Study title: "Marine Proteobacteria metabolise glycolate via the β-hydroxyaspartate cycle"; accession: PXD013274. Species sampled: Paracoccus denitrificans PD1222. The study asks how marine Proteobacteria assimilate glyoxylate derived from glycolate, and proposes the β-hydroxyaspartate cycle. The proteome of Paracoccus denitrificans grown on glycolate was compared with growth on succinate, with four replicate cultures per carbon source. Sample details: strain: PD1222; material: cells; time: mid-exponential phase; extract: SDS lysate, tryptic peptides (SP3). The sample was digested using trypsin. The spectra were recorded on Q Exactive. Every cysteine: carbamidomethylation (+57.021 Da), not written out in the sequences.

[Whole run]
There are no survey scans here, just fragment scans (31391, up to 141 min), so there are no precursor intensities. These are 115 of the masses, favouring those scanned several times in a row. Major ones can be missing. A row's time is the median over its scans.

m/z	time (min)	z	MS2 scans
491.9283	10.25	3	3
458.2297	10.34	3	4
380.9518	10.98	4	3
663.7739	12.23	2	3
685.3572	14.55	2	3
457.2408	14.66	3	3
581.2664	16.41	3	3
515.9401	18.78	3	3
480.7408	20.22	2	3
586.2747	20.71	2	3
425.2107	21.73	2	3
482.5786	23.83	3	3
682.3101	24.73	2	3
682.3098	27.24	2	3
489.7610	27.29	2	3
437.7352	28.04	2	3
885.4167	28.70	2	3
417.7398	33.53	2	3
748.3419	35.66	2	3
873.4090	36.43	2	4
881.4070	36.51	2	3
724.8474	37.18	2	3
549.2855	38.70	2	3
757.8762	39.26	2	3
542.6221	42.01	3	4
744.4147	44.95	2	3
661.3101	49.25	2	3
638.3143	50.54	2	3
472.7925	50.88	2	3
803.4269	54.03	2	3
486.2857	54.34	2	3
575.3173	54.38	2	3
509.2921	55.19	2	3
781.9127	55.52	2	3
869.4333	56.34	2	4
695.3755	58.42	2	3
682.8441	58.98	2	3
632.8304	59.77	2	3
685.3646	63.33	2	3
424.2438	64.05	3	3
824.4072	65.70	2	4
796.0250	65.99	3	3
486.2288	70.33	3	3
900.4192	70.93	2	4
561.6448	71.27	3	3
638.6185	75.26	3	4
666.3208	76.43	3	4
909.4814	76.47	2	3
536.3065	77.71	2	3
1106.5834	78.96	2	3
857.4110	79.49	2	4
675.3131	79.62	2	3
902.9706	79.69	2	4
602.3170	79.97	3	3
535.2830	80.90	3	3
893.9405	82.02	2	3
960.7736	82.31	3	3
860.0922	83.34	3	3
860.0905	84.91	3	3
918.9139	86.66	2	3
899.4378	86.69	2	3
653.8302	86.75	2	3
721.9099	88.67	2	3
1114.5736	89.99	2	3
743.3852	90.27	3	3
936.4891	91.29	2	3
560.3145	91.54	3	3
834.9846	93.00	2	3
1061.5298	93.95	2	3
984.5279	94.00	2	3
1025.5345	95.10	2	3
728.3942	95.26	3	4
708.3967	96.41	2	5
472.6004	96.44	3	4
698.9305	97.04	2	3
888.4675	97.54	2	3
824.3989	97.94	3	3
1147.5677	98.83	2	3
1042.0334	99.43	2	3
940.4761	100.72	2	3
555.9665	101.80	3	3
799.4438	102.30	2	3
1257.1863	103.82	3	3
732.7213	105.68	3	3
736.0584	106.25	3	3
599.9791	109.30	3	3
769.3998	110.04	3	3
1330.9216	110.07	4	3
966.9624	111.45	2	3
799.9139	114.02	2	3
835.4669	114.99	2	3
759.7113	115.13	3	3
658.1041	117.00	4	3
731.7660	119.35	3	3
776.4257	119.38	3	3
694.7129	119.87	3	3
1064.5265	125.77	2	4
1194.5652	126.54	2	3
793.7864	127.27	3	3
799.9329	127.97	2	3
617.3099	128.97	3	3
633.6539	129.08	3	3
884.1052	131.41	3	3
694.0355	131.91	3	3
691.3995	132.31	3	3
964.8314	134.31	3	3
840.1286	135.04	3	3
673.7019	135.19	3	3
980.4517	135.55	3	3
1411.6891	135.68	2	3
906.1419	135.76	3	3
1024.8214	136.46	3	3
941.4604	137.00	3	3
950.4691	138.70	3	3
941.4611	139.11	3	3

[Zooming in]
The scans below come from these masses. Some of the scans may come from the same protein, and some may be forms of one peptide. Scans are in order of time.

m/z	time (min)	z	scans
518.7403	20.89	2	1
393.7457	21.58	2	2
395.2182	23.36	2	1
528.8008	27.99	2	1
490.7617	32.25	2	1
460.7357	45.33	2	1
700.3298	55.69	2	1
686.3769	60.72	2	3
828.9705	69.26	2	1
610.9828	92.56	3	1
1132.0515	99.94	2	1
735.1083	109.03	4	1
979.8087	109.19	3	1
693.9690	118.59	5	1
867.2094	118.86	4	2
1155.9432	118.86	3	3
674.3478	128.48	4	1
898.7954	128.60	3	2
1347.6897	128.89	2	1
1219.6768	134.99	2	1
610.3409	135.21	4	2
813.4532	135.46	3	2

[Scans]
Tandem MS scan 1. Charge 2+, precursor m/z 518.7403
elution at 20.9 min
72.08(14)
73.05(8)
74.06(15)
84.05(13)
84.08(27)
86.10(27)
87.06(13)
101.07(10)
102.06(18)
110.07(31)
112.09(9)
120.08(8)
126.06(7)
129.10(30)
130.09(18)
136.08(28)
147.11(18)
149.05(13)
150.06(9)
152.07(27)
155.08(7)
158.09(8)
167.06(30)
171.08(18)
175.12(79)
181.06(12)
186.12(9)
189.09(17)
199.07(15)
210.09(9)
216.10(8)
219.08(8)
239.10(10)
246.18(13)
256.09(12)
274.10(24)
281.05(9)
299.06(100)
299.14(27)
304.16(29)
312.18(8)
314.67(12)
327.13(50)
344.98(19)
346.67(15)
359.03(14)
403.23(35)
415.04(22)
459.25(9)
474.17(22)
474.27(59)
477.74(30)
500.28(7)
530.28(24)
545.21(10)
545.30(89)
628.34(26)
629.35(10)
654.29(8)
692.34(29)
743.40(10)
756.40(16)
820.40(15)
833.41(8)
Ranking:
1. ESGAM(+15.99)AAVER: high
From: Phosphatidyl-N-methylethanolamine N-methyltransferase (Pden_4690, A1BB57)
Marked peaks:
* 72.08 = imm V
* 84.05 = imm E-H2O
* 102.06 = a1
* 112.09 = imm R-NH3
* 158.09 = y1-NH3
* 175.12 = y1
* 189.09 = a2
* 199.07 = b2-H2O
* 216.10 = internal-SGA
* 219.08 = internal-AM(+15.99)
* 256.09 = b3-H2O
* 274.10 = b3
* 304.16 = y2
* 314.67 = y6-CH4SO 2+
* 327.13 = b4-H2O
* 346.67 = y6 2+
* 403.23 = y3
* 474.17 = b5-H2O
* 474.27 = y4
* 545.21 = b6-H2O
* 545.30 = y5
* 628.34 = y6-CH4SO
* 692.34 = y6
* 756.40 = y8-CH4SO
* 820.40 = y8

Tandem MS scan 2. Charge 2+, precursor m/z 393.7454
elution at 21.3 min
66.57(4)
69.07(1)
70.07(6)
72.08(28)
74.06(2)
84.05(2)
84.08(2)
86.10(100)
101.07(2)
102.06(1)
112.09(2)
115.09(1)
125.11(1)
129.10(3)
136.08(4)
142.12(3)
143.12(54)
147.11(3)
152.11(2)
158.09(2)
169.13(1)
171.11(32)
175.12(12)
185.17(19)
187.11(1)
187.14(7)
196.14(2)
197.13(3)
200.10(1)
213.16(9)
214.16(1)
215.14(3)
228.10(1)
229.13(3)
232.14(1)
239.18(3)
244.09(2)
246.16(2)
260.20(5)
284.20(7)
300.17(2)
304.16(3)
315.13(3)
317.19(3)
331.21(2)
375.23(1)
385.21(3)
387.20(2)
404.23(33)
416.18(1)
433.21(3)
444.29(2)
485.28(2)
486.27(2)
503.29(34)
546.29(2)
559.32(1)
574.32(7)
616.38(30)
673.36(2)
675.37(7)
Ranking:
1. AVIVSAAR: high
From: Acetyl-CoA acetyltransferase (Pden_2026, A1B3M4)
Marked peaks:
* 72.08 = imm V
* 86.10 = imm L/I
* 112.09 = imm R-NH3
* 143.12 = a2
* 158.09 = y1-NH3
* 171.11 = b2
* 175.12 = y1
* 185.17 = internal-VI-CO
* 187.11 = internal-VS
* 213.16 = internal-VI
* 229.13 = y2-NH3
* 246.16 = y2
* 284.20 = b3
* 300.17 = y3-NH3
* 317.19 = y3
* 387.20 = y4-NH3
* 404.23 = y4
* 485.28 = y5-H2O
* 486.27 = y5-NH3
* 503.29 = y5
* 616.38 = y6

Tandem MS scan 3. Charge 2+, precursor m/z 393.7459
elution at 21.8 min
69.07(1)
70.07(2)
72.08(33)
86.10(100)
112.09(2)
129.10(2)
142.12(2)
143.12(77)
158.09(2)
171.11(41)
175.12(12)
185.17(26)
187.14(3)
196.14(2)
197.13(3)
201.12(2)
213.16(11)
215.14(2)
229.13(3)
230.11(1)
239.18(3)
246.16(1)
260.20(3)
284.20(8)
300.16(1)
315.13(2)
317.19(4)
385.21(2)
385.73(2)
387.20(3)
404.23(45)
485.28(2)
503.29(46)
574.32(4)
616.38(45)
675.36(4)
The same precursor as scan 2. The peaks in common include scan 2's b2, b3, y1, y2, y3, y4, y5 and y6.
Ranking:
1. AVIVSAAR: high
From: Acetyl-CoA acetyltransferase (Pden_2026, A1B3M4)
Marked peaks:
* 72.08 = imm V
* 86.10 = imm L/I
* 112.09 = imm R-NH3
* 143.12 = a2
* 158.09 = y1-NH3
* 171.11 = b2
* 175.12 = y1
* 185.17 = internal-VI-CO
* 213.16 = internal-VI
* 229.13 = y2-NH3
* 230.11 = internal-SAA
* 246.16 = y2
* 284.20 = b3
* 300.16 = y3-NH3
* 317.19 = y3
* 387.20 = y4-NH3
* 404.23 = y4
* 485.28 = y5-H2O
* 503.29 = y5
* 616.38 = y6

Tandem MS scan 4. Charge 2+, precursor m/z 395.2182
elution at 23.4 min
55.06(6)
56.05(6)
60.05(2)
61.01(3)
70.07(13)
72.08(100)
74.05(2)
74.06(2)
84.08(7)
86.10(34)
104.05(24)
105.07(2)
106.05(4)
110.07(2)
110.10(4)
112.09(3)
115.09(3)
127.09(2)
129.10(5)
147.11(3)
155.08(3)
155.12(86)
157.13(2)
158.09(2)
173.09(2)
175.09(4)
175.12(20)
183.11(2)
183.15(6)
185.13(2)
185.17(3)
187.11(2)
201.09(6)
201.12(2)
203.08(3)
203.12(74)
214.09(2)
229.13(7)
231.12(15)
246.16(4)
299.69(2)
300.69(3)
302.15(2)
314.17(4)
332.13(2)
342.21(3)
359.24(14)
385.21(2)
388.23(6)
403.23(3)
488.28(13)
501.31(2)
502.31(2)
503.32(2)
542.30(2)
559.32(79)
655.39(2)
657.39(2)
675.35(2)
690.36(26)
Ranking:
1. VMAEIAR: high
From: Phosphatidyl-N-methylethanolamine N-methyltransferase (Pden_4690, A1BB57)
Marked peaks:
* 72.08 = imm V
* 86.10 = imm L/I
* 104.05 = imm M
* 112.09 = imm R-NH3
* 157.13 = internal-IA-CO
* 158.09 = y1-NH3
* 173.09 = internal-AE-CO
* 175.09 = internal-MA-CO
* 175.12 = y1
* 185.13 = internal-IA
* 201.09 = internal-AE
* 203.08 = internal-MA
* 203.12 = a2
* 229.13 = y2-NH3
* 231.12 = b2
* 246.16 = y2
* 302.15 = b3
* 314.17 = internal-AEI
* 332.13 = internal-MAE
* 342.21 = y3-NH3
* 359.24 = y3
* 385.21 = internal-AEIA
* 488.28 = y4
* 542.30 = y5-NH3
* 559.32 = y5
* 690.36 = y6

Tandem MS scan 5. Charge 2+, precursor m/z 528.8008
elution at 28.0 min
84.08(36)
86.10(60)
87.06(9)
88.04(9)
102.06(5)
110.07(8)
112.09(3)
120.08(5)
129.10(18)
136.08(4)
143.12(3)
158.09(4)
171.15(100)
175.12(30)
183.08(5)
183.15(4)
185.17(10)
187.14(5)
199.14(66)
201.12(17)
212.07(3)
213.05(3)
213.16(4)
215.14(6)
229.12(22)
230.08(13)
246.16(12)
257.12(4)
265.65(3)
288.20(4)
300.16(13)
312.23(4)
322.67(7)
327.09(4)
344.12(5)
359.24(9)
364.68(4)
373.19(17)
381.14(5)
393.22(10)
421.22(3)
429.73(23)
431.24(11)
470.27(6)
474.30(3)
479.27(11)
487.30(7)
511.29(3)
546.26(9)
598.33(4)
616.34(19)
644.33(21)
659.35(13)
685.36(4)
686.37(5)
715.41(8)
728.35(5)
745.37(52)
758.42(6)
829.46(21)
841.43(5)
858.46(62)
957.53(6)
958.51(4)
Ranking:
1. VVITNHFAR: high
From: Phosphatidyl-N-methylethanolamine N-methyltransferase (Pden_4690, A1BB57)
Marked peaks:
* 86.10 = imm L/I
* 87.06 = imm N
* 110.07 = imm H
* 112.09 = imm R-NH3
* 120.08 = imm F
* 158.09 = y1-NH3
* 171.15 = a2
* 175.12 = y1
* 185.17 = internal-VI-CO
* 187.14 = internal-IT-CO
* 199.14 = b2
* 213.16 = internal-VI
* 215.14 = internal-IT
* 246.16 = y2
* 265.65 = y4 2+
* 312.23 = b3
* 322.67 = y5 2+
* 364.68 = y6-NH3 2+
* 373.19 = y6 2+
* 393.22 = y3
* 421.22 = y7-NH3 2+
* 429.73 = y7 2+
* 479.27 = y8 2+
* 644.33 = y5
* 728.35 = y6-NH3
* 745.37 = y6
* 841.43 = y7-NH3
* 858.46 = y7
* 957.53 = y8
Another precursor seems to contribute: DNNVEQALR, charge 2, m/z 529.77; its peaks: b2 230.08, y2 288.20, b3 344.12, y3 359.24, y4 487.30, y5 616.34, y6 715.41, y7 829.46

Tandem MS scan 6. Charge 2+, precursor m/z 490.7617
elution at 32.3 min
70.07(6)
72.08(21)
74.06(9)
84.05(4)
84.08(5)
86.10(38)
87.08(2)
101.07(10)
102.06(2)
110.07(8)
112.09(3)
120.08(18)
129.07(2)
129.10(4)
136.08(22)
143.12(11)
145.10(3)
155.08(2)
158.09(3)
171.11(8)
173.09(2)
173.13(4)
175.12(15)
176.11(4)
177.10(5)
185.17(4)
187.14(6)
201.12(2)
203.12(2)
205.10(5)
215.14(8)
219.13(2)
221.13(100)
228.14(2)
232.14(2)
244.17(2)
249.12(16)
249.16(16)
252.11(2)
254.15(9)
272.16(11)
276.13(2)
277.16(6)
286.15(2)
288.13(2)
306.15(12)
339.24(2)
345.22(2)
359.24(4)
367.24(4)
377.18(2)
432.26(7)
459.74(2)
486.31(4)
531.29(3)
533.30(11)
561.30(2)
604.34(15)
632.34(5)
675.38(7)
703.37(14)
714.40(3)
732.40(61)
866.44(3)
Ranking:
1. TFGAATSIGR: high
From: Phosphatidyl-N-methylethanolamine N-methyltransferase (Pden_4690, A1BB57)
Marked peaks:
* 74.06 = a1
* 86.10 = imm L/I
* 101.07 = internal-GA-CO
* 112.09 = imm R-NH3
* 120.08 = imm F
* 129.07 = internal-GA
* 143.12 = internal-IG-CO
* 145.10 = internal-AT-CO
* 155.08 = internal-AT-H2O
* 158.09 = y1-NH3
* 171.11 = internal-IG
* 173.09 = internal-AT
* 173.13 = internal-SI-CO
* 175.12 = y1
* 177.10 = internal-FG-CO
* 201.12 = internal-SI
* 205.10 = internal-FG
* 221.13 = a2
* 232.14 = y2
* 249.12 = b2
* 276.13 = internal-FGA
* 288.13 = b3-H2O
* 306.15 = b3
* 345.22 = y3
* 377.18 = b4
* 432.26 = y4
* 533.30 = y5
* 604.34 = y6
* 675.38 = y7
* 732.40 = y8

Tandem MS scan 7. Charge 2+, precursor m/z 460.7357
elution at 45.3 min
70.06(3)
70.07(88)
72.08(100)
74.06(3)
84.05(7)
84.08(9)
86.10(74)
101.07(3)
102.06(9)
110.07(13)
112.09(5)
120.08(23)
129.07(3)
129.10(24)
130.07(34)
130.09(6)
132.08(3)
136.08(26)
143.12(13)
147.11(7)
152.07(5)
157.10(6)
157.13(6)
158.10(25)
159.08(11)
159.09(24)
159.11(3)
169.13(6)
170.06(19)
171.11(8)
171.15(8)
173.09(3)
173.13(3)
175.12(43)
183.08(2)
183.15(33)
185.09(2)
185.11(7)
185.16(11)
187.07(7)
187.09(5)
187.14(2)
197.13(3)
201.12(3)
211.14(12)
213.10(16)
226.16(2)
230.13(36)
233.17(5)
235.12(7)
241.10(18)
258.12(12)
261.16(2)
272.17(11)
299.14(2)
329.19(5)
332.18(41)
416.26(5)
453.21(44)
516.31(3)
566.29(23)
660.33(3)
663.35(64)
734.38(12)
Ranking:
1. WAPIYDR: high
From: Phosphatidyl-N-methylethanolamine N-methyltransferase (Pden_4690, A1BB57)
Marked peaks:
* 70.07 = imm P
* 86.10 = imm L/I
* 112.09 = imm R-NH3
* 136.08 = imm Y
* 159.09 = imm W
* 175.12 = y1
* 183.15 = internal-PI-CO
* 211.14 = internal-PI
* 230.13 = a2
* 258.12 = b2
* 332.18 = y5 2+
* 453.21 = y3
* 566.29 = y4
* 663.35 = y5
* 734.38 = y6

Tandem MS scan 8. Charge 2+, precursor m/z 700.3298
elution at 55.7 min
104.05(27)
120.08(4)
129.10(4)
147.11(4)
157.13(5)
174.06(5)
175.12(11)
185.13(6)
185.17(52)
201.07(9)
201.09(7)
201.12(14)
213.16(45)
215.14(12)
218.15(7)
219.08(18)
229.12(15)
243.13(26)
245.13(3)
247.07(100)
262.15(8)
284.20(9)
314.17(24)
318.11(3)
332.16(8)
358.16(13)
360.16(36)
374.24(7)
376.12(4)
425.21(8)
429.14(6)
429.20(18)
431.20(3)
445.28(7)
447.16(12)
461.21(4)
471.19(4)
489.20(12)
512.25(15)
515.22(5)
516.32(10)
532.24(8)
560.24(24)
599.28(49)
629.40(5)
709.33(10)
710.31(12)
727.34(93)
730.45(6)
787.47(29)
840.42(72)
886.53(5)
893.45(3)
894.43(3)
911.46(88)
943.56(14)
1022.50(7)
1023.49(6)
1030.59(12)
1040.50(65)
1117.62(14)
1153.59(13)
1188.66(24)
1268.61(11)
Ranking:
1. MDIEAIQSSYSR: high
From: Phosphatidyl-N-methylethanolamine N-methyltransferase (Pden_4690, A1BB57)
Marked peaks:
* 104.05 = imm M
* 157.13 = internal-AI-CO
* 175.12 = y1
* 185.13 = internal-AI
* 201.09 = internal-EA
* 201.12 = internal-DI-CO
* 215.14 = internal-IE-CO
* 219.08 = a2
* 229.12 = internal-DI
* 243.13 = internal-IE
* 245.13 = y2-NH3
* 247.07 = b2
* 262.15 = y2
* 314.17 = internal-IEA
* 332.16 = a3
* 358.16 = internal-DIE
* 360.16 = b3
* 425.21 = y3
* 429.20 = internal-DIEA
* 461.21 = a4
* 471.19 = b4-H2O
* 489.20 = b4
* 512.25 = y4
* 532.24 = a5
* 560.24 = b5
* 599.28 = y5
* 709.33 = y6-H2O
* 710.31 = y6-NH3
* 727.34 = y6
* 840.42 = y7
* 893.45 = y8-H2O
* 894.43 = y8-NH3
* 911.46 = y8
* 1022.50 = y9-H2O
* 1040.50 = y9
* 1153.59 = y10
* 1268.61 = y11
Another precursor seems to contribute: LVASSGVGTIAAGVAK, charge 2, m/z 700.91; its peaks: y1 147.11, b2 213.16, y2 218.15, b3 284.20, y4 374.24, y5 445.28, y6 516.32, y7 629.40, y8 730.45, y9 787.47, y10 886.53, y11 943.56, y12 1030.59, y13 1117.62, y14 1188.66

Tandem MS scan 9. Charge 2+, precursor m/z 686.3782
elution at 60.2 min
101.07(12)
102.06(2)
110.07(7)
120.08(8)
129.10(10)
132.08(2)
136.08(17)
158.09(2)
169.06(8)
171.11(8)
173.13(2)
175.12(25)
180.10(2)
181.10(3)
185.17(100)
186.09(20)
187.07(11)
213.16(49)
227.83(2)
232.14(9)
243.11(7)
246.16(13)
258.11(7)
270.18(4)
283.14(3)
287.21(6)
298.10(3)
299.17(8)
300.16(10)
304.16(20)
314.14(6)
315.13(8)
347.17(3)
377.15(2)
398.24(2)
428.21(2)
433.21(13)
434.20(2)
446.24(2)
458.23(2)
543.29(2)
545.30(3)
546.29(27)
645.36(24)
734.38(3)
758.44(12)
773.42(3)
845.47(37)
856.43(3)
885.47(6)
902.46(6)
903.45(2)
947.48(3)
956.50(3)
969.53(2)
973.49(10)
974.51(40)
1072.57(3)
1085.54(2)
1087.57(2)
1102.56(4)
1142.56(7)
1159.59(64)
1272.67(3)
Ranking:
1. VLGQESLVLEER: high
From: Phosphatidyl-N-methylethanolamine N-methyltransferase (Pden_4690, A1BB57)
Marked peaks:
* 101.07 = imm Q
* 102.06 = imm E
* 158.09 = y1-NH3
* 171.11 = internal-LG
* 175.12 = y1
* 185.17 = a2
* 186.09 = internal-GQ
* 213.16 = b2
* 258.11 = internal-QE
* 270.18 = b3
* 299.17 = internal-LGQ
* 304.16 = y2
* 315.13 = internal-GQE
* 398.24 = b4
* 428.21 = internal-LGQE
* 433.21 = y3
* 546.29 = y4
* 645.36 = y5
* 758.44 = y6
* 845.47 = y7
* 956.50 = y8-H2O
* 974.51 = y8
* 1085.54 = y9-NH3
* 1102.56 = y9
* 1142.56 = y10-NH3
* 1159.59 = y10
* 1272.67 = y11

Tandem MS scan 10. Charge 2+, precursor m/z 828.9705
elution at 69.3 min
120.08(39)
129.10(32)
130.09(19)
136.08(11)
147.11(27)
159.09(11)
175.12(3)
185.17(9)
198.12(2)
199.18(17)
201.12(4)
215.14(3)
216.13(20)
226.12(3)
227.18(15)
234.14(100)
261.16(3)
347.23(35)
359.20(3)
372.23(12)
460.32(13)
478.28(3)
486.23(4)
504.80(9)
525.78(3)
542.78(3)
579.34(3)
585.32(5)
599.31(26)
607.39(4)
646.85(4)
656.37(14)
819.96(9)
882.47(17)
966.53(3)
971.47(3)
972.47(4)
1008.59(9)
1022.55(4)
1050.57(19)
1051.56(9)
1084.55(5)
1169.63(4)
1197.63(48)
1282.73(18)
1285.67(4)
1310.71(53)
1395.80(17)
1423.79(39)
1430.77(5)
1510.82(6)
Ranking:
1. LLTGDRPEPAFLISK: fairly high
Marked peaks:
* 120.08 = imm F
* 129.10 = y1-H2O
* 130.09 = y1-NH3
* 147.11 = y1
* 199.18 = a2
* 201.12 = internal-IS
* 215.14 = internal-LT
* 216.13 = y2-H2O
* 227.18 = b2
* 234.14 = y2
* 261.16 = internal-FL
* 347.23 = y3
* 460.32 = y4
* 525.78 = b10 2+
* 579.34 = y10 2+
* 599.31 = b11 2+
* 607.39 = y5
* 646.85 = b12-H2O 2+
* 656.37 = b6
* 819.96 = precursor-H2O 2+
* 882.47 = b8
* 1050.57 = b10
* 1169.63 = a11
* 1197.63 = b11
* 1310.71 = b12
* 1395.80 = a13
* 1423.79 = b13
* 1430.77 = y13
* 1510.82 = b14

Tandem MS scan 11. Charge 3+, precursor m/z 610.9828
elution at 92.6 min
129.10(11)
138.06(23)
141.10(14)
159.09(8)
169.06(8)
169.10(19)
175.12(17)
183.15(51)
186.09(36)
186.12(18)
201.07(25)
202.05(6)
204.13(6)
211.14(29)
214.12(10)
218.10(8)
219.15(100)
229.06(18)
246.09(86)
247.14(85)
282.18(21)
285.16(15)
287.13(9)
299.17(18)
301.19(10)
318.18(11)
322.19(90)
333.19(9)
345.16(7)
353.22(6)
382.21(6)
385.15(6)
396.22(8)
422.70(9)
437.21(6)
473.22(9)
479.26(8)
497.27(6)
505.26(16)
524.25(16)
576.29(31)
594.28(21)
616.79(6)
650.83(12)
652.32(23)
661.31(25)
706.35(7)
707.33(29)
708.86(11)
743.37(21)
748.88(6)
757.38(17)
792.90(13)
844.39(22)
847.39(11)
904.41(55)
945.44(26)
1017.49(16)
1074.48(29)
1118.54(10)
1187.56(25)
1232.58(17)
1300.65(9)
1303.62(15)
Ranking:
1. VFAPLANTIGWHSDFR: high
From: Phosphatidyl-N-methylethanolamine N-methyltransferase (Pden_4690, A1BB57)
Marked peaks:
* 141.10 = internal-AP-CO
* 159.09 = imm W
* 169.10 = internal-AP
* 175.12 = y1
* 183.15 = internal-PL-CO
* 186.09 = internal-AN
* 211.14 = internal-PL
* 219.15 = a2
* 247.14 = b2
* 282.18 = internal-APL
* 287.13 = internal-ANT
* 299.17 = internal-LAN
* 318.18 = b3
* 322.19 = y2
* 353.22 = internal-APLA
* 396.22 = internal-PLAN
* 437.21 = y3
* 497.27 = internal-PLANT
* 505.26 = y13 3+
* 524.25 = y4
* 616.79 = y10 2+
* 652.32 = y11 2+
* 661.31 = y5
* 708.86 = y12 2+
* 748.88 = y13-NH3 2+
* 757.38 = y13 2+
* 792.90 = y14 2+
* 847.39 = y6
* 904.41 = y7
* 1017.49 = y8
* 1118.54 = y9
* 1232.58 = y10
* 1303.62 = y11
Another precursor seems to contribute: MNVGQILETHMGWASR, charge 3, m/z 610.63; its peaks: b2 246.09, y3 333.19, b3 345.16, y5 576.29, y6 707.33, y7 844.39, y8 945.44, y9 1074.48, y10 1187.56, y11 1300.65

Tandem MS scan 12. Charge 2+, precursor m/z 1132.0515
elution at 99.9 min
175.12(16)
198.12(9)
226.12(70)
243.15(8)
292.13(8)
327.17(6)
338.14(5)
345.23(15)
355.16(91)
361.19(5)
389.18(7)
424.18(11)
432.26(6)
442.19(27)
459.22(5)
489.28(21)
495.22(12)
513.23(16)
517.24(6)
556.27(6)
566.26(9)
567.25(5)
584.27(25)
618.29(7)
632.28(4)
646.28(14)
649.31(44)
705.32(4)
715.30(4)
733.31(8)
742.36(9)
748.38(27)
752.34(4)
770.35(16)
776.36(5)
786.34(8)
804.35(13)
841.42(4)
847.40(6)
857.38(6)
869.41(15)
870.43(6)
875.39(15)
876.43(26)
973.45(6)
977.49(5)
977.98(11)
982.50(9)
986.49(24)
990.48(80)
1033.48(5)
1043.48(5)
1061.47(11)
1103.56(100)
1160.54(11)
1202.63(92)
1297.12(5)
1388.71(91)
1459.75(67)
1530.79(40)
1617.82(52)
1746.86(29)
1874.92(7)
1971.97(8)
Ranking:
1. AGYPQESAAWVINQVCGSGLR: high
From: Acetyl-CoA acetyltransferase (Pden_2026, A1B3M4)
Marked peaks:
* 175.12 = y1
* 198.12 = internal-PQ-CO
* 226.12 = internal-PQ
* 292.13 = b3
* 345.23 = y3
* 355.16 = internal-PQE
* 361.19 = a4
* 389.18 = b4
* 432.26 = y4
* 442.19 = internal-PQES
* 489.28 = y5
* 513.23 = internal-PQESA
* 517.24 = b5
* 584.27 = internal-PQESAA
* 618.29 = a6
* 632.28 = y6-NH3
* 646.28 = b6
* 649.31 = y6
* 705.32 = a7
* 715.30 = b7-H2O
* 733.31 = b7
* 748.38 = y7
* 776.36 = a8
* 786.34 = b8-H2O
* 804.35 = b8
* 847.40 = a9
* 857.38 = b9-H2O
* 875.39 = b9
* 876.43 = y8
* 973.45 = y9-NH3
* 977.49 = y18-H2O 2+
* 977.98 = y18-NH3 2+
* 986.49 = y18 2+
* 990.48 = y9
* 1033.48 = a10
* 1061.47 = b10
* 1103.56 = y10
* 1160.54 = b11
* 1202.63 = y11
* 1388.71 = y12
* 1459.75 = y13
* 1530.79 = y14
* 1617.82 = y15
* 1746.86 = y16
* 1874.92 = y17
* 1971.97 = y18

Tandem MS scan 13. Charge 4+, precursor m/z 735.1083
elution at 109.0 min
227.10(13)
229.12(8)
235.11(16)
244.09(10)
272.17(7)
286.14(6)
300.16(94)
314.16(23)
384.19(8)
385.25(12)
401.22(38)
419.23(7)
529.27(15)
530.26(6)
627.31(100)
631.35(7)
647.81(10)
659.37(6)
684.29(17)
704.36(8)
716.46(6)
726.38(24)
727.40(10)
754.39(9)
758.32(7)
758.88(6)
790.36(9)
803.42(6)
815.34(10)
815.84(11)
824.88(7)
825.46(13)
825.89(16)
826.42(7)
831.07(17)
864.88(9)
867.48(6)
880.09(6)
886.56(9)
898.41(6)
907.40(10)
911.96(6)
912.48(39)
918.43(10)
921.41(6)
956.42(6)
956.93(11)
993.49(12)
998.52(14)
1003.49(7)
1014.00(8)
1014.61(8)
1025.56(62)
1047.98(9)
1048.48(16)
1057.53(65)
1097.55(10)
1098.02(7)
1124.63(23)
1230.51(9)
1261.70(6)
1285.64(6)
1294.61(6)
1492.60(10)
Ranking:
1. ALDFPDDHFDTVTAMHVLSVVPEPER: fairly high
From: Phosphatidyl-N-methylethanolamine N-methyltransferase (Pden_4690, A1BB57)
Marked peaks:
* 227.10 = internal-PE
* 229.12 = internal-LD
* 300.16 = b3
* 314.16 = y5 2+
* 384.19 = y3-NH3
* 401.22 = y3
* 530.26 = y4
* 627.31 = y5
* 631.35 = y11 2+
* 726.38 = y6
* 831.07 = y22 3+
* 880.09 = y23 3+
* 907.40 = b16 2+
* 912.48 = y8
* 918.43 = y24 3+
* 956.93 = b17 2+
* 1025.56 = y9
* 1047.98 = b19-H2O 2+
* 1048.48 = b19-H2O 2+ 13C
* 1124.63 = y10
* 1261.70 = y11

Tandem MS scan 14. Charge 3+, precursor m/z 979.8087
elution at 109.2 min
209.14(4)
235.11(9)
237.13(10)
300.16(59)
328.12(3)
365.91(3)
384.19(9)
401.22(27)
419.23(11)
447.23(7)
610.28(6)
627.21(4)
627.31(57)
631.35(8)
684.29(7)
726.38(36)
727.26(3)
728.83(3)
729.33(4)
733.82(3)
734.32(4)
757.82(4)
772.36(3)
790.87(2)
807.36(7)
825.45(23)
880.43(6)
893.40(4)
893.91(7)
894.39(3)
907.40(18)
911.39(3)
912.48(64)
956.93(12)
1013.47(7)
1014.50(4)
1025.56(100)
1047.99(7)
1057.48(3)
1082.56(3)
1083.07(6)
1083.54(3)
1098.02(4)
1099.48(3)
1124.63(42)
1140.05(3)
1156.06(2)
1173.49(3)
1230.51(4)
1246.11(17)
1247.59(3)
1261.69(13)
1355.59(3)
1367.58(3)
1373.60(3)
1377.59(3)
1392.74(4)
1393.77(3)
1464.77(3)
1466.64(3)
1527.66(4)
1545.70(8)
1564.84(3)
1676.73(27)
The same neutral mass as scan 13, in a different charge state and at about the same time. The peaks in common include that scan's y3, y5, y6, y8, y9, y10, y11 and y11 2+.
Ranking:
1. ALDFPDDHFDTVTAMHVLSVVPEPER: high
From: Phosphatidyl-N-methylethanolamine N-methyltransferase (Pden_4690, A1BB57)
Marked peaks:
* 209.14 = internal-HV-CO
* 237.13 = internal-HV
* 300.16 = b3
* 328.12 = internal-PDD
* 384.19 = y3-NH3
* 401.22 = y3
* 419.23 = a4
* 447.23 = b4
* 610.28 = y5-NH3
* 627.31 = y5
* 631.35 = y11 2+
* 726.38 = y6
* 727.26 = internal-PDDHFD
* 728.83 = b13-H2O 2+
* 729.33 = b13-H2O 2+ 13C
* 825.45 = y7
* 907.40 = b16 2+
* 911.39 = b8
* 912.48 = y8
* 956.93 = b17 2+
* 1013.47 = b18 2+
* 1025.56 = y9
* 1047.99 = b19-H2O 2+
* 1082.56 = y19 2+
* 1083.07 = y19 2+ 13C
* 1124.63 = y10
* 1140.05 = y20 2+
* 1156.06 = b21 2+
* 1173.49 = b10
* 1246.11 = y22 2+
* 1261.69 = y11
* 1355.59 = b12-H2O
* 1373.60 = b12
* 1392.74 = y12
* 1527.66 = b14-H2O
* 1545.70 = b14
* 1564.84 = y14
* 1676.73 = b15

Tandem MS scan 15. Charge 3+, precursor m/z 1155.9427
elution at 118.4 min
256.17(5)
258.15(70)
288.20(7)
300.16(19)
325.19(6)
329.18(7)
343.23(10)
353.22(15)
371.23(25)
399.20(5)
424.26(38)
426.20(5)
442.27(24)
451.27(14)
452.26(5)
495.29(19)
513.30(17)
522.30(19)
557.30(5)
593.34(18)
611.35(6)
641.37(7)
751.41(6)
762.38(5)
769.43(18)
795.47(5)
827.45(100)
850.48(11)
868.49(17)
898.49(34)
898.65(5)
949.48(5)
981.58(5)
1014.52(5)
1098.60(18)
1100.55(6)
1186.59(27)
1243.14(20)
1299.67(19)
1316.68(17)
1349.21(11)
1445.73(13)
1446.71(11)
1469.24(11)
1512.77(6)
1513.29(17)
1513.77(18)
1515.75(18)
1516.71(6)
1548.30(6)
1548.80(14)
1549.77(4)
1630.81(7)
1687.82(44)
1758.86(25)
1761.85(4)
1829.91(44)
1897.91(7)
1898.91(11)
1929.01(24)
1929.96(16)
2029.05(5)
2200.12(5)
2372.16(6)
Ranking:
1. SVALAAQQVLLGDATVVAAGGQESMSLAPHAAYIR: high
From: Acetyl-CoA acetyltransferase (Pden_2026, A1B3M4)
Marked peaks:
* 256.17 = internal-ALA
* 258.15 = b3
* 288.20 = y2
* 343.23 = a4
* 353.22 = b4-H2O
* 371.23 = b4
* 399.20 = internal-AAQQ
* 424.26 = b5-H2O
* 442.27 = b5
* 451.27 = y3
* 495.29 = b6-H2O
* 513.30 = b6
* 522.30 = y4
* 593.34 = y5
* 641.37 = b7
* 751.41 = b8-H2O
* 769.43 = b8
* 827.45 = y7
* 850.48 = b9-H2O
* 868.49 = b9
* 898.49 = y8
* 981.58 = b10
* 1014.52 = y20 2+
* 1098.60 = y10
* 1100.55 = y22 2+
* 1186.59 = y24 2+
* 1243.14 = y25 2+
* 1299.67 = y26 2+
* 1316.68 = y12
* 1349.21 = y27 2+
* 1445.73 = y13
* 1512.77 = y30 2+
* 1548.30 = y31 2+
* 1548.80 = y31 2+ 13C
* 1630.81 = y15
* 1687.82 = y16
* 1758.86 = y17
* 1829.91 = y18
* 2200.12 = y22
* 2372.16 = y24

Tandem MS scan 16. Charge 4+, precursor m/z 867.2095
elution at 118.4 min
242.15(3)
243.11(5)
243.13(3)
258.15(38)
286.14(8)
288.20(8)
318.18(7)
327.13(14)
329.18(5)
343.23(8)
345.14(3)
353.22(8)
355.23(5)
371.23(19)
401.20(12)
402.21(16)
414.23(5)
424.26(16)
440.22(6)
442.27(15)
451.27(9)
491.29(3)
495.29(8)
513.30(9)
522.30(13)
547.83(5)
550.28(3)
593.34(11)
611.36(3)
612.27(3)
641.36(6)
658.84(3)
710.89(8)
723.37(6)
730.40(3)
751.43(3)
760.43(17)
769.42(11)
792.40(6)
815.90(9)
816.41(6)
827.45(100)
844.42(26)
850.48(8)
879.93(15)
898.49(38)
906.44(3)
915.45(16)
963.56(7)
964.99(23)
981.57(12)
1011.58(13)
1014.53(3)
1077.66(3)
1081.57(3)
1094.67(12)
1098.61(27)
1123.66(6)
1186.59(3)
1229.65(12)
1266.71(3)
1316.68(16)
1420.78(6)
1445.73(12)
The same neutral mass as scan 15, in a different charge state and at about the same time. The peaks in common include that scan's y5, y7, y8, y10, y12, y13, y20 2+ and y24 2+.
Ranking:
1. SVALAAQQVLLGDATVVAAGGQESMSLAPHAAYIR: high
From: Acetyl-CoA acetyltransferase (Pden_2026, A1B3M4)
Marked peaks:
* 242.15 = internal-VAA
* 243.11 = internal-GGQ
* 258.15 = b3
* 286.14 = internal-LGD
* 288.20 = y2
* 327.13 = internal-QES-H2O
* 343.23 = a4
* 345.14 = internal-QES
* 353.22 = b4-H2O
* 355.23 = internal-VALA
* 371.23 = b4
* 414.23 = y7 2+
* 424.26 = b5-H2O
* 442.27 = b5
* 451.27 = y3
* 495.29 = b6-H2O
* 513.30 = b6
* 522.30 = y4
* 593.34 = y5
* 641.36 = b7
* 658.84 = y12 2+
* 723.37 = y13 2+
* 730.40 = y6
* 769.42 = b8
* 827.45 = y7
* 844.42 = y16 2+
* 850.48 = b9-H2O
* 879.93 = y17 2+
* 898.49 = y8
* 915.45 = y18 2+
* 963.56 = b10-H2O
* 964.99 = y19 2+
* 981.57 = b10
* 1011.58 = y9
* 1014.53 = y20 2+
* 1081.57 = y10-NH3
* 1094.67 = b11
* 1098.61 = y10
* 1186.59 = y24 2+
* 1229.65 = y11
* 1266.71 = b13
* 1316.68 = y12
* 1420.78 = b15-H2O
* 1445.73 = y13

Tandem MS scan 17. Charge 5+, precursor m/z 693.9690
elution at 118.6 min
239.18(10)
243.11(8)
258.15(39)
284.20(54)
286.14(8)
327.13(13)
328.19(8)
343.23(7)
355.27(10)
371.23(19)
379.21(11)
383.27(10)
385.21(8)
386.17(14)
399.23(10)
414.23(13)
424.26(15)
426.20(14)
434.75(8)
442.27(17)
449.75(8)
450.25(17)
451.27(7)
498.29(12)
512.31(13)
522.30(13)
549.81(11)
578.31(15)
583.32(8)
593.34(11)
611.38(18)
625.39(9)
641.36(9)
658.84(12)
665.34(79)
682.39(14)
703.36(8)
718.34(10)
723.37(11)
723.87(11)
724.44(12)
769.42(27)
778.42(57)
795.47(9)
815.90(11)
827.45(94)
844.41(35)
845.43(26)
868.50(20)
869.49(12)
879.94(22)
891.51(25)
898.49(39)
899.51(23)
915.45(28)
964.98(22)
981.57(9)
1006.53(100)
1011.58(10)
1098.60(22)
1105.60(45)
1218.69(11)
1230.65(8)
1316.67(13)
The same neutral mass as scan 16, at another charge and at about the same time. Recurring here: scan 16's y10, y12, y12 2+, y13 2+, y16 2+, y17 2+, y18 2+ and y19 2+.
Ranking:
1. SVALAAQQVLLGDATVVAAGGQESMSLAPHAAYIR: high
From: Acetyl-CoA acetyltransferase (Pden_2026, A1B3M4)
Marked peaks:
* 243.11 = internal-GGQ
* 258.15 = b3
* 286.14 = internal-LGD
* 343.23 = a4
* 371.23 = b4
* 399.23 = internal-LLGD
* 414.23 = y7 2+
* 424.26 = b5-H2O
* 442.27 = b5
* 449.75 = y8 2+
* 451.27 = y3
* 522.30 = y4
* 549.81 = y10 2+
* 593.34 = y5
* 641.36 = b7
* 658.84 = y12 2+
* 723.37 = y13 2+
* 723.87 = y13 2+ 13C
* 769.42 = b8
* 815.90 = y15 2+
* 827.45 = y7
* 844.41 = y16 2+
* 868.50 = b9
* 879.94 = y17 2+
* 898.49 = y8
* 915.45 = y18 2+
* 964.98 = y19 2+
* 981.57 = b10
* 1011.58 = y9
* 1098.60 = y10
* 1316.67 = y12
Another precursor seems to contribute: VALVDLLSQAGFR, charge 2, m/z 694.90; its peaks: b3 284.20, y3 379.21, b4 383.27, y4 450.25, y5 578.31, b6 611.38, y6 665.34, y7 778.42, y8 891.51, y9 1006.53, y10 1105.60, y11 1218.69

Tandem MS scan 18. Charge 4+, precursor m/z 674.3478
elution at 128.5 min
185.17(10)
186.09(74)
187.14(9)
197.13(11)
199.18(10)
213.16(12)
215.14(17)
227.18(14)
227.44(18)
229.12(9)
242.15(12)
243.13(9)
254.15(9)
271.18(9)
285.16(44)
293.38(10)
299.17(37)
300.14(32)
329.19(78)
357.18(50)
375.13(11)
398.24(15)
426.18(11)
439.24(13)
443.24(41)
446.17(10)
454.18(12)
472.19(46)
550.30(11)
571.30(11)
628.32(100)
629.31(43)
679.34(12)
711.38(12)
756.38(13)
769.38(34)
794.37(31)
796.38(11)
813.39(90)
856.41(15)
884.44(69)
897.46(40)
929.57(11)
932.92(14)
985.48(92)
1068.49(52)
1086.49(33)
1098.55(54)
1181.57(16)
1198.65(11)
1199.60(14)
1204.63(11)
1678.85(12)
Ranking:
1. AGIDPSEVSETILGQVLTAGQGQNPGR: high
From: Acetyl-CoA acetyltransferase (Pden_2026, A1B3M4)
Marked peaks:
* 185.17 = internal-VL-CO
* 186.09 = internal-GQ
* 187.14 = internal-TI-CO
* 197.13 = internal-TI-H2O
* 199.18 = internal-IL-CO
* 213.16 = internal-VL
* 215.14 = internal-TI
* 227.18 = internal-IL
* 229.12 = internal-ID
* 242.15 = b3
* 285.16 = internal-GQV
* 299.17 = internal-LGQ
* 329.19 = y3
* 357.18 = b4
* 398.24 = internal-LGQV
* 443.24 = y4
* 571.30 = y5
* 628.32 = y6
* 756.38 = y7
* 769.38 = b8
* 796.38 = y8-NH3
* 813.39 = y8
* 856.41 = b9
* 884.44 = y9
* 985.48 = y10
* 1068.49 = b11-H2O
* 1086.49 = b11
* 1098.55 = y11
* 1181.57 = b12-H2O
* 1199.60 = b12

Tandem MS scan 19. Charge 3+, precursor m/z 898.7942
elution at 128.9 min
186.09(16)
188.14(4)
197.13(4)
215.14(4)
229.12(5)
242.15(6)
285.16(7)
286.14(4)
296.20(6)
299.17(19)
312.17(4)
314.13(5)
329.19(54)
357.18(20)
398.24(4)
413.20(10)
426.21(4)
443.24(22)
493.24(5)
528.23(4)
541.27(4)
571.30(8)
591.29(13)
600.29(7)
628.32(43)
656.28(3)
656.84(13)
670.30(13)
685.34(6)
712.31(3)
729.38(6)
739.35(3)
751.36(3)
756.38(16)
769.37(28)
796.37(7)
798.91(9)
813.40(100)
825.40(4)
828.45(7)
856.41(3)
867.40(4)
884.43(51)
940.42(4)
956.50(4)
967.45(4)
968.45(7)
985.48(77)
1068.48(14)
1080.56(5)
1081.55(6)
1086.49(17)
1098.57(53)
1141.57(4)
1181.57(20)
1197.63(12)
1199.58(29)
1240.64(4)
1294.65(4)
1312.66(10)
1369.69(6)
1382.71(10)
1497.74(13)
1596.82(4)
Same neutral mass as scan 18, in a different charge state and at about the same time. The peaks in common include that scan's y4, y5, y6, y7, y8, y9, y10 and y11.
Ranking:
1. AGIDPSEVSETILGQVLTAGQGQNPGR: high
From: Acetyl-CoA acetyltransferase (Pden_2026, A1B3M4)
Marked peaks:
* 186.09 = internal-GQ
* 197.13 = internal-TI-H2O
* 215.14 = internal-TI
* 229.12 = internal-ID
* 242.15 = b3
* 285.16 = internal-GQV
* 286.14 = internal-GID
* 299.17 = internal-LGQ
* 312.17 = y3-NH3
* 314.13 = internal-PSE
* 329.19 = y3
* 357.18 = b4
* 398.24 = internal-LGQV
* 413.20 = internal-IDPS
* 426.21 = y4-NH3
* 443.24 = y4
* 493.24 = y10 2+
* 541.27 = b6
* 571.30 = y5
* 628.32 = y6
* 670.30 = b7
* 739.35 = y7-NH3
* 751.36 = b8-H2O
* 756.38 = y7
* 769.37 = b8
* 796.37 = y8-NH3
* 813.40 = y8
* 856.41 = b9
* 867.40 = y9-NH3
* 884.43 = y9
* 968.45 = y10-NH3
* 985.48 = y10
* 1068.48 = b11-H2O
* 1080.56 = y11-H2O
* 1081.55 = y11-NH3
* 1086.49 = b11
* 1098.57 = y11
* 1181.57 = b12-H2O
* 1197.63 = y12
* 1199.58 = b12
* 1294.65 = b13-H2O
* 1312.66 = b13
* 1369.69 = b14
* 1382.71 = y14
* 1497.74 = b15
* 1596.82 = b16

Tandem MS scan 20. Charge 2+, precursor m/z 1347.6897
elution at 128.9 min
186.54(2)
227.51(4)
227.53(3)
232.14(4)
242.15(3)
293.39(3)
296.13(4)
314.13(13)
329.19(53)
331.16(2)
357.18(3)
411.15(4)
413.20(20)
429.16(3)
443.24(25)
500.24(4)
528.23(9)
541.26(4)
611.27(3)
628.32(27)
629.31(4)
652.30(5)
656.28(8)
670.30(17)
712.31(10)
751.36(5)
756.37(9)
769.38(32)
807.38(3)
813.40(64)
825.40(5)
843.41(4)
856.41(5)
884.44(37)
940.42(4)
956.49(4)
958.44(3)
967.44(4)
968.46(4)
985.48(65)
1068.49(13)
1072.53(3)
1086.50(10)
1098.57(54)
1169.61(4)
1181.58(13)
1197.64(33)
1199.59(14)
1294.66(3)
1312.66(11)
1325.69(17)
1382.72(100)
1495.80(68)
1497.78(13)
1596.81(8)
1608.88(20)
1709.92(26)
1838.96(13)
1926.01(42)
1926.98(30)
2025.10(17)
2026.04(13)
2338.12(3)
Same neutral mass as scan 18, in a different charge state and at about the same time. Recurring here: scan 18's y3, y4, y6, y7, y8, y9, y10 and y11.
Ranking:
1. AGIDPSEVSETILGQVLTAGQGQNPGR: high
From: Acetyl-CoA acetyltransferase (Pden_2026, A1B3M4)
Marked peaks:
* 232.14 = y2
* 242.15 = b3
* 296.13 = internal-PSE-H2O
* 314.13 = internal-PSE
* 329.19 = y3
* 357.18 = b4
* 413.20 = internal-IDPS
* 429.16 = internal-DPSE
* 443.24 = y4
* 500.24 = internal-PSEVS
* 541.26 = b6
* 628.32 = y6
* 652.30 = b7-H2O
* 670.30 = b7
* 751.36 = b8-H2O
* 756.37 = y7
* 769.38 = b8
* 813.40 = y8
* 856.41 = b9
* 884.44 = y9
* 967.44 = b10-H2O
* 968.46 = y10-NH3
* 985.48 = y10
* 1068.49 = b11-H2O
* 1086.50 = b11
* 1098.57 = y11
* 1169.61 = y23 2+
* 1181.58 = b12-H2O
* 1197.64 = y12
* 1199.59 = b12
* 1294.66 = b13-H2O
* 1312.66 = b13
* 1325.69 = y13
* 1382.72 = y14
* 1495.80 = y15
* 1596.81 = b16
* 1608.88 = y16
* 1709.92 = b17
* 1838.96 = y18
* 1926.01 = y19
* 2025.10 = y20

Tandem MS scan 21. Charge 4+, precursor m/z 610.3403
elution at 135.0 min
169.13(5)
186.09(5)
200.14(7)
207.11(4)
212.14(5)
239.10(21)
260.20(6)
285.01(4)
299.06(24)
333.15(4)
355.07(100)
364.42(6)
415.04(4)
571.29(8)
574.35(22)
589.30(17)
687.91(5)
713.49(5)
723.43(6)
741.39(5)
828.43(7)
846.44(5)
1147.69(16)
Ranking:
1. TPVGSFLGSFANLPAHELGAIVLK: fairly high
From: Acetyl-CoA acetyltransferase (Pden_2026, A1B3M4)
Marked peaks:
* 260.20 = y2
* 333.15 = internal-FAN
* 571.29 = b6-H2O
* 574.35 = y11 2+
* 589.30 = b6
* 687.91 = y13 2+
* 713.49 = y7
* 723.43 = y14 2+
* 741.39 = b8-H2O
* 828.43 = b9-H2O
* 846.44 = b9
* 1147.69 = y11

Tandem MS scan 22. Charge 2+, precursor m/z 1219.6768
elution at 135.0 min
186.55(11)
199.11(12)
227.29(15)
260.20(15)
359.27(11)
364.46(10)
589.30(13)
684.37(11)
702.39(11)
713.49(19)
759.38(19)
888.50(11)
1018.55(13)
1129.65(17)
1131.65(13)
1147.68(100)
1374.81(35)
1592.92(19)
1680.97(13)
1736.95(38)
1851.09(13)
Same neutral mass as scan 21, in a different charge state and at about the same time. Recurring here: that scan's b6, y2, y7 and y11.
Ranking:
1. TPVGSFLGSFANLPAHELGAIVLK: fairly high
From: Acetyl-CoA acetyltransferase (Pden_2026, A1B3M4)
Marked peaks:
* 199.11 = b2
* 260.20 = y2
* 359.27 = y3
* 589.30 = b6
* 684.37 = b7-H2O
* 702.39 = b7
* 713.49 = y7
* 1147.68 = y11
* 1374.81 = y13
* 1592.92 = y15
* 1736.95 = y17

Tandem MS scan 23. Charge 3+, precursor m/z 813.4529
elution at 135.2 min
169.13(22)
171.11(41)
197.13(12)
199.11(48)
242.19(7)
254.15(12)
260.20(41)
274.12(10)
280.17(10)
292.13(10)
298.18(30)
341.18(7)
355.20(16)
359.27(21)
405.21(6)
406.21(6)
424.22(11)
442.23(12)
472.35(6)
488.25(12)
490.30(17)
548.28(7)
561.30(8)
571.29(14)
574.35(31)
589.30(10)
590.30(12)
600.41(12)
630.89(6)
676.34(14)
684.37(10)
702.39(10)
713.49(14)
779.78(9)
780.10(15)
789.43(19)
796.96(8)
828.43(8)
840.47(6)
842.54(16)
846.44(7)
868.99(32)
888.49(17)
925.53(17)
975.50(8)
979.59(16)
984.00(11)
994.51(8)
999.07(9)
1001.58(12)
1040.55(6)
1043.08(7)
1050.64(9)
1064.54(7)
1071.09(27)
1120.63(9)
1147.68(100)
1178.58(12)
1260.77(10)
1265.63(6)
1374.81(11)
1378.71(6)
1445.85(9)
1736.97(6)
Same neutral mass as scan 22, in a different charge state and at about the same time. Recurring here: scan 22's b6, b7, y2, y3, y7, y11, y13 and y17.
Ranking:
1. TPVGSFLGSFANLPAHELGAIVLK: high
From: Acetyl-CoA acetyltransferase (Pden_2026, A1B3M4)
Marked peaks:
* 169.13 = internal-PV-CO
* 171.11 = a2
* 197.13 = internal-PV
* 199.11 = b2
* 242.19 = y2-H2O
* 254.15 = internal-PVG
* 260.20 = y2
* 274.12 = internal-GSF-H2O
* 280.17 = b3-H2O
* 292.13 = internal-GSF
* 298.18 = b3
* 341.18 = internal-PVGS
* 355.20 = b4
* 359.27 = y3
* 405.21 = internal-GSFL
* 424.22 = b5-H2O
* 442.23 = b5
* 472.35 = y4
* 488.25 = internal-PVGSF
* 490.30 = y9 2+
* 548.28 = internal-PAHEL
* 561.30 = a6
* 571.29 = b6-H2O
* 574.35 = y11 2+
* 589.30 = b6
* 600.41 = y6
* 630.89 = y12 2+
* 684.37 = b7-H2O
* 702.39 = b7
* 713.49 = y7
* 779.78 = y23 3+
* 780.10 = y23 3+ 13C
* 796.96 = y15 2+
* 828.43 = b9-H2O
* 840.47 = y16 2+
* 842.54 = y8
* 846.44 = b9
* 868.99 = y17 2+
* 925.53 = y18 2+
* 975.50 = b10-H2O
* 979.59 = y9
* 984.00 = b20 2+
* 999.07 = y19 2+
* 1040.55 = b21 2+
* 1050.64 = y10
* 1064.54 = b11
* 1071.09 = y21 2+
* 1120.63 = y22 2+
* 1147.68 = y11
* 1178.58 = b12
* 1260.77 = y12
* 1374.81 = y13
* 1445.85 = y14
* 1736.97 = y17

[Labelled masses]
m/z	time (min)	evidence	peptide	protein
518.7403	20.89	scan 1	ESGAM(+15.99)AAVER	Phosphatidyl-N-methylethanolamine N-methyltransferase (A1BB57)
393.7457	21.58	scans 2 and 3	AVIVSAAR	Acetyl-CoA acetyltransferase (A1B3M4)
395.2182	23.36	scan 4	VMAEIAR	Phosphatidyl-N-methylethanolamine N-methyltransferase (A1BB57)
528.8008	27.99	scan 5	VVITNHFAR	Phosphatidyl-N-methylethanolamine N-methyltransferase (A1BB57)
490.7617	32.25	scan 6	TFGAATSIGR	Phosphatidyl-N-methylethanolamine N-methyltransferase (A1BB57)
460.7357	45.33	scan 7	WAPIYDR	Phosphatidyl-N-methylethanolamine N-methyltransferase (A1BB57)
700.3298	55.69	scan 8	MDIEAIQSSYSR	Phosphatidyl-N-methylethanolamine N-methyltransferase (A1BB57)
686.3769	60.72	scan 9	VLGQESLVLEER	Phosphatidyl-N-methylethanolamine N-methyltransferase (A1BB57)
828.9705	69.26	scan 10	LLTGDRPEPAFLISK	-
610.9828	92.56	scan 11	VFAPLANTIGWHSDFR	Phosphatidyl-N-methylethanolamine N-methyltransferase (A1BB57)
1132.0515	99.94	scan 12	AGYPQESAAWVINQVCGSGLR	Acetyl-CoA acetyltransferase (A1B3M4)
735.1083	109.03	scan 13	ALDFPDDHFDTVTAMHVLSVVPEPER	Phosphatidyl-N-methylethanolamine N-methyltransferase (A1BB57)
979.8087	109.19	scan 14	ALDFPDDHFDTVTAMHVLSVVPEPER	Phosphatidyl-N-methylethanolamine N-methyltransferase (A1BB57)
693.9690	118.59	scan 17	SVALAAQQVLLGDATVVAAGGQESMSLAPHAAYIR	Acetyl-CoA acetyltransferase (A1B3M4)
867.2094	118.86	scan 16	SVALAAQQVLLGDATVVAAGGQESMSLAPHAAYIR	Acetyl-CoA acetyltransferase (A1B3M4)
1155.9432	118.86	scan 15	SVALAAQQVLLGDATVVAAGGQESMSLAPHAAYIR	Acetyl-CoA acetyltransferase (A1B3M4)
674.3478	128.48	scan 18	AGIDPSEVSETILGQVLTAGQGQNPGR	Acetyl-CoA acetyltransferase (A1B3M4)
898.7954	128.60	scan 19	AGIDPSEVSETILGQVLTAGQGQNPGR	Acetyl-CoA acetyltransferase (A1B3M4)
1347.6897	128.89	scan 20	AGIDPSEVSETILGQVLTAGQGQNPGR	Acetyl-CoA acetyltransferase (A1B3M4)
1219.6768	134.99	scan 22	TPVGSFLGSFANLPAHELGAIVLK	Acetyl-CoA acetyltransferase (A1B3M4)
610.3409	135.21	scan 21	TPVGSFLGSFANLPAHELGAIVLK	Acetyl-CoA acetyltransferase (A1B3M4)
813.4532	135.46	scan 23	TPVGSFLGSFANLPAHELGAIVLK	Acetyl-CoA acetyltransferase (A1B3M4)

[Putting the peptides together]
- Scans 1, 4, 5, 6, 7, 8, 9, 11, 13 and 14: 9 peptides of Phosphatidyl-N-methylethanolamine N-methyltransferase (Pden_4690, A1BB57). These scans cover residues 1-29, 98-130, 138-172 and 176-187 of its 206 residues.
- Scans 2, 3, 12, 15, 16, 17, 18, 19, 20, 21, 22 and 23: 5 peptides of Acetyl-CoA acetyltransferase (Pden_2026, A1B3M4). These scans cover residues 4-35, 41-67 and 73-128 of its 391 residues.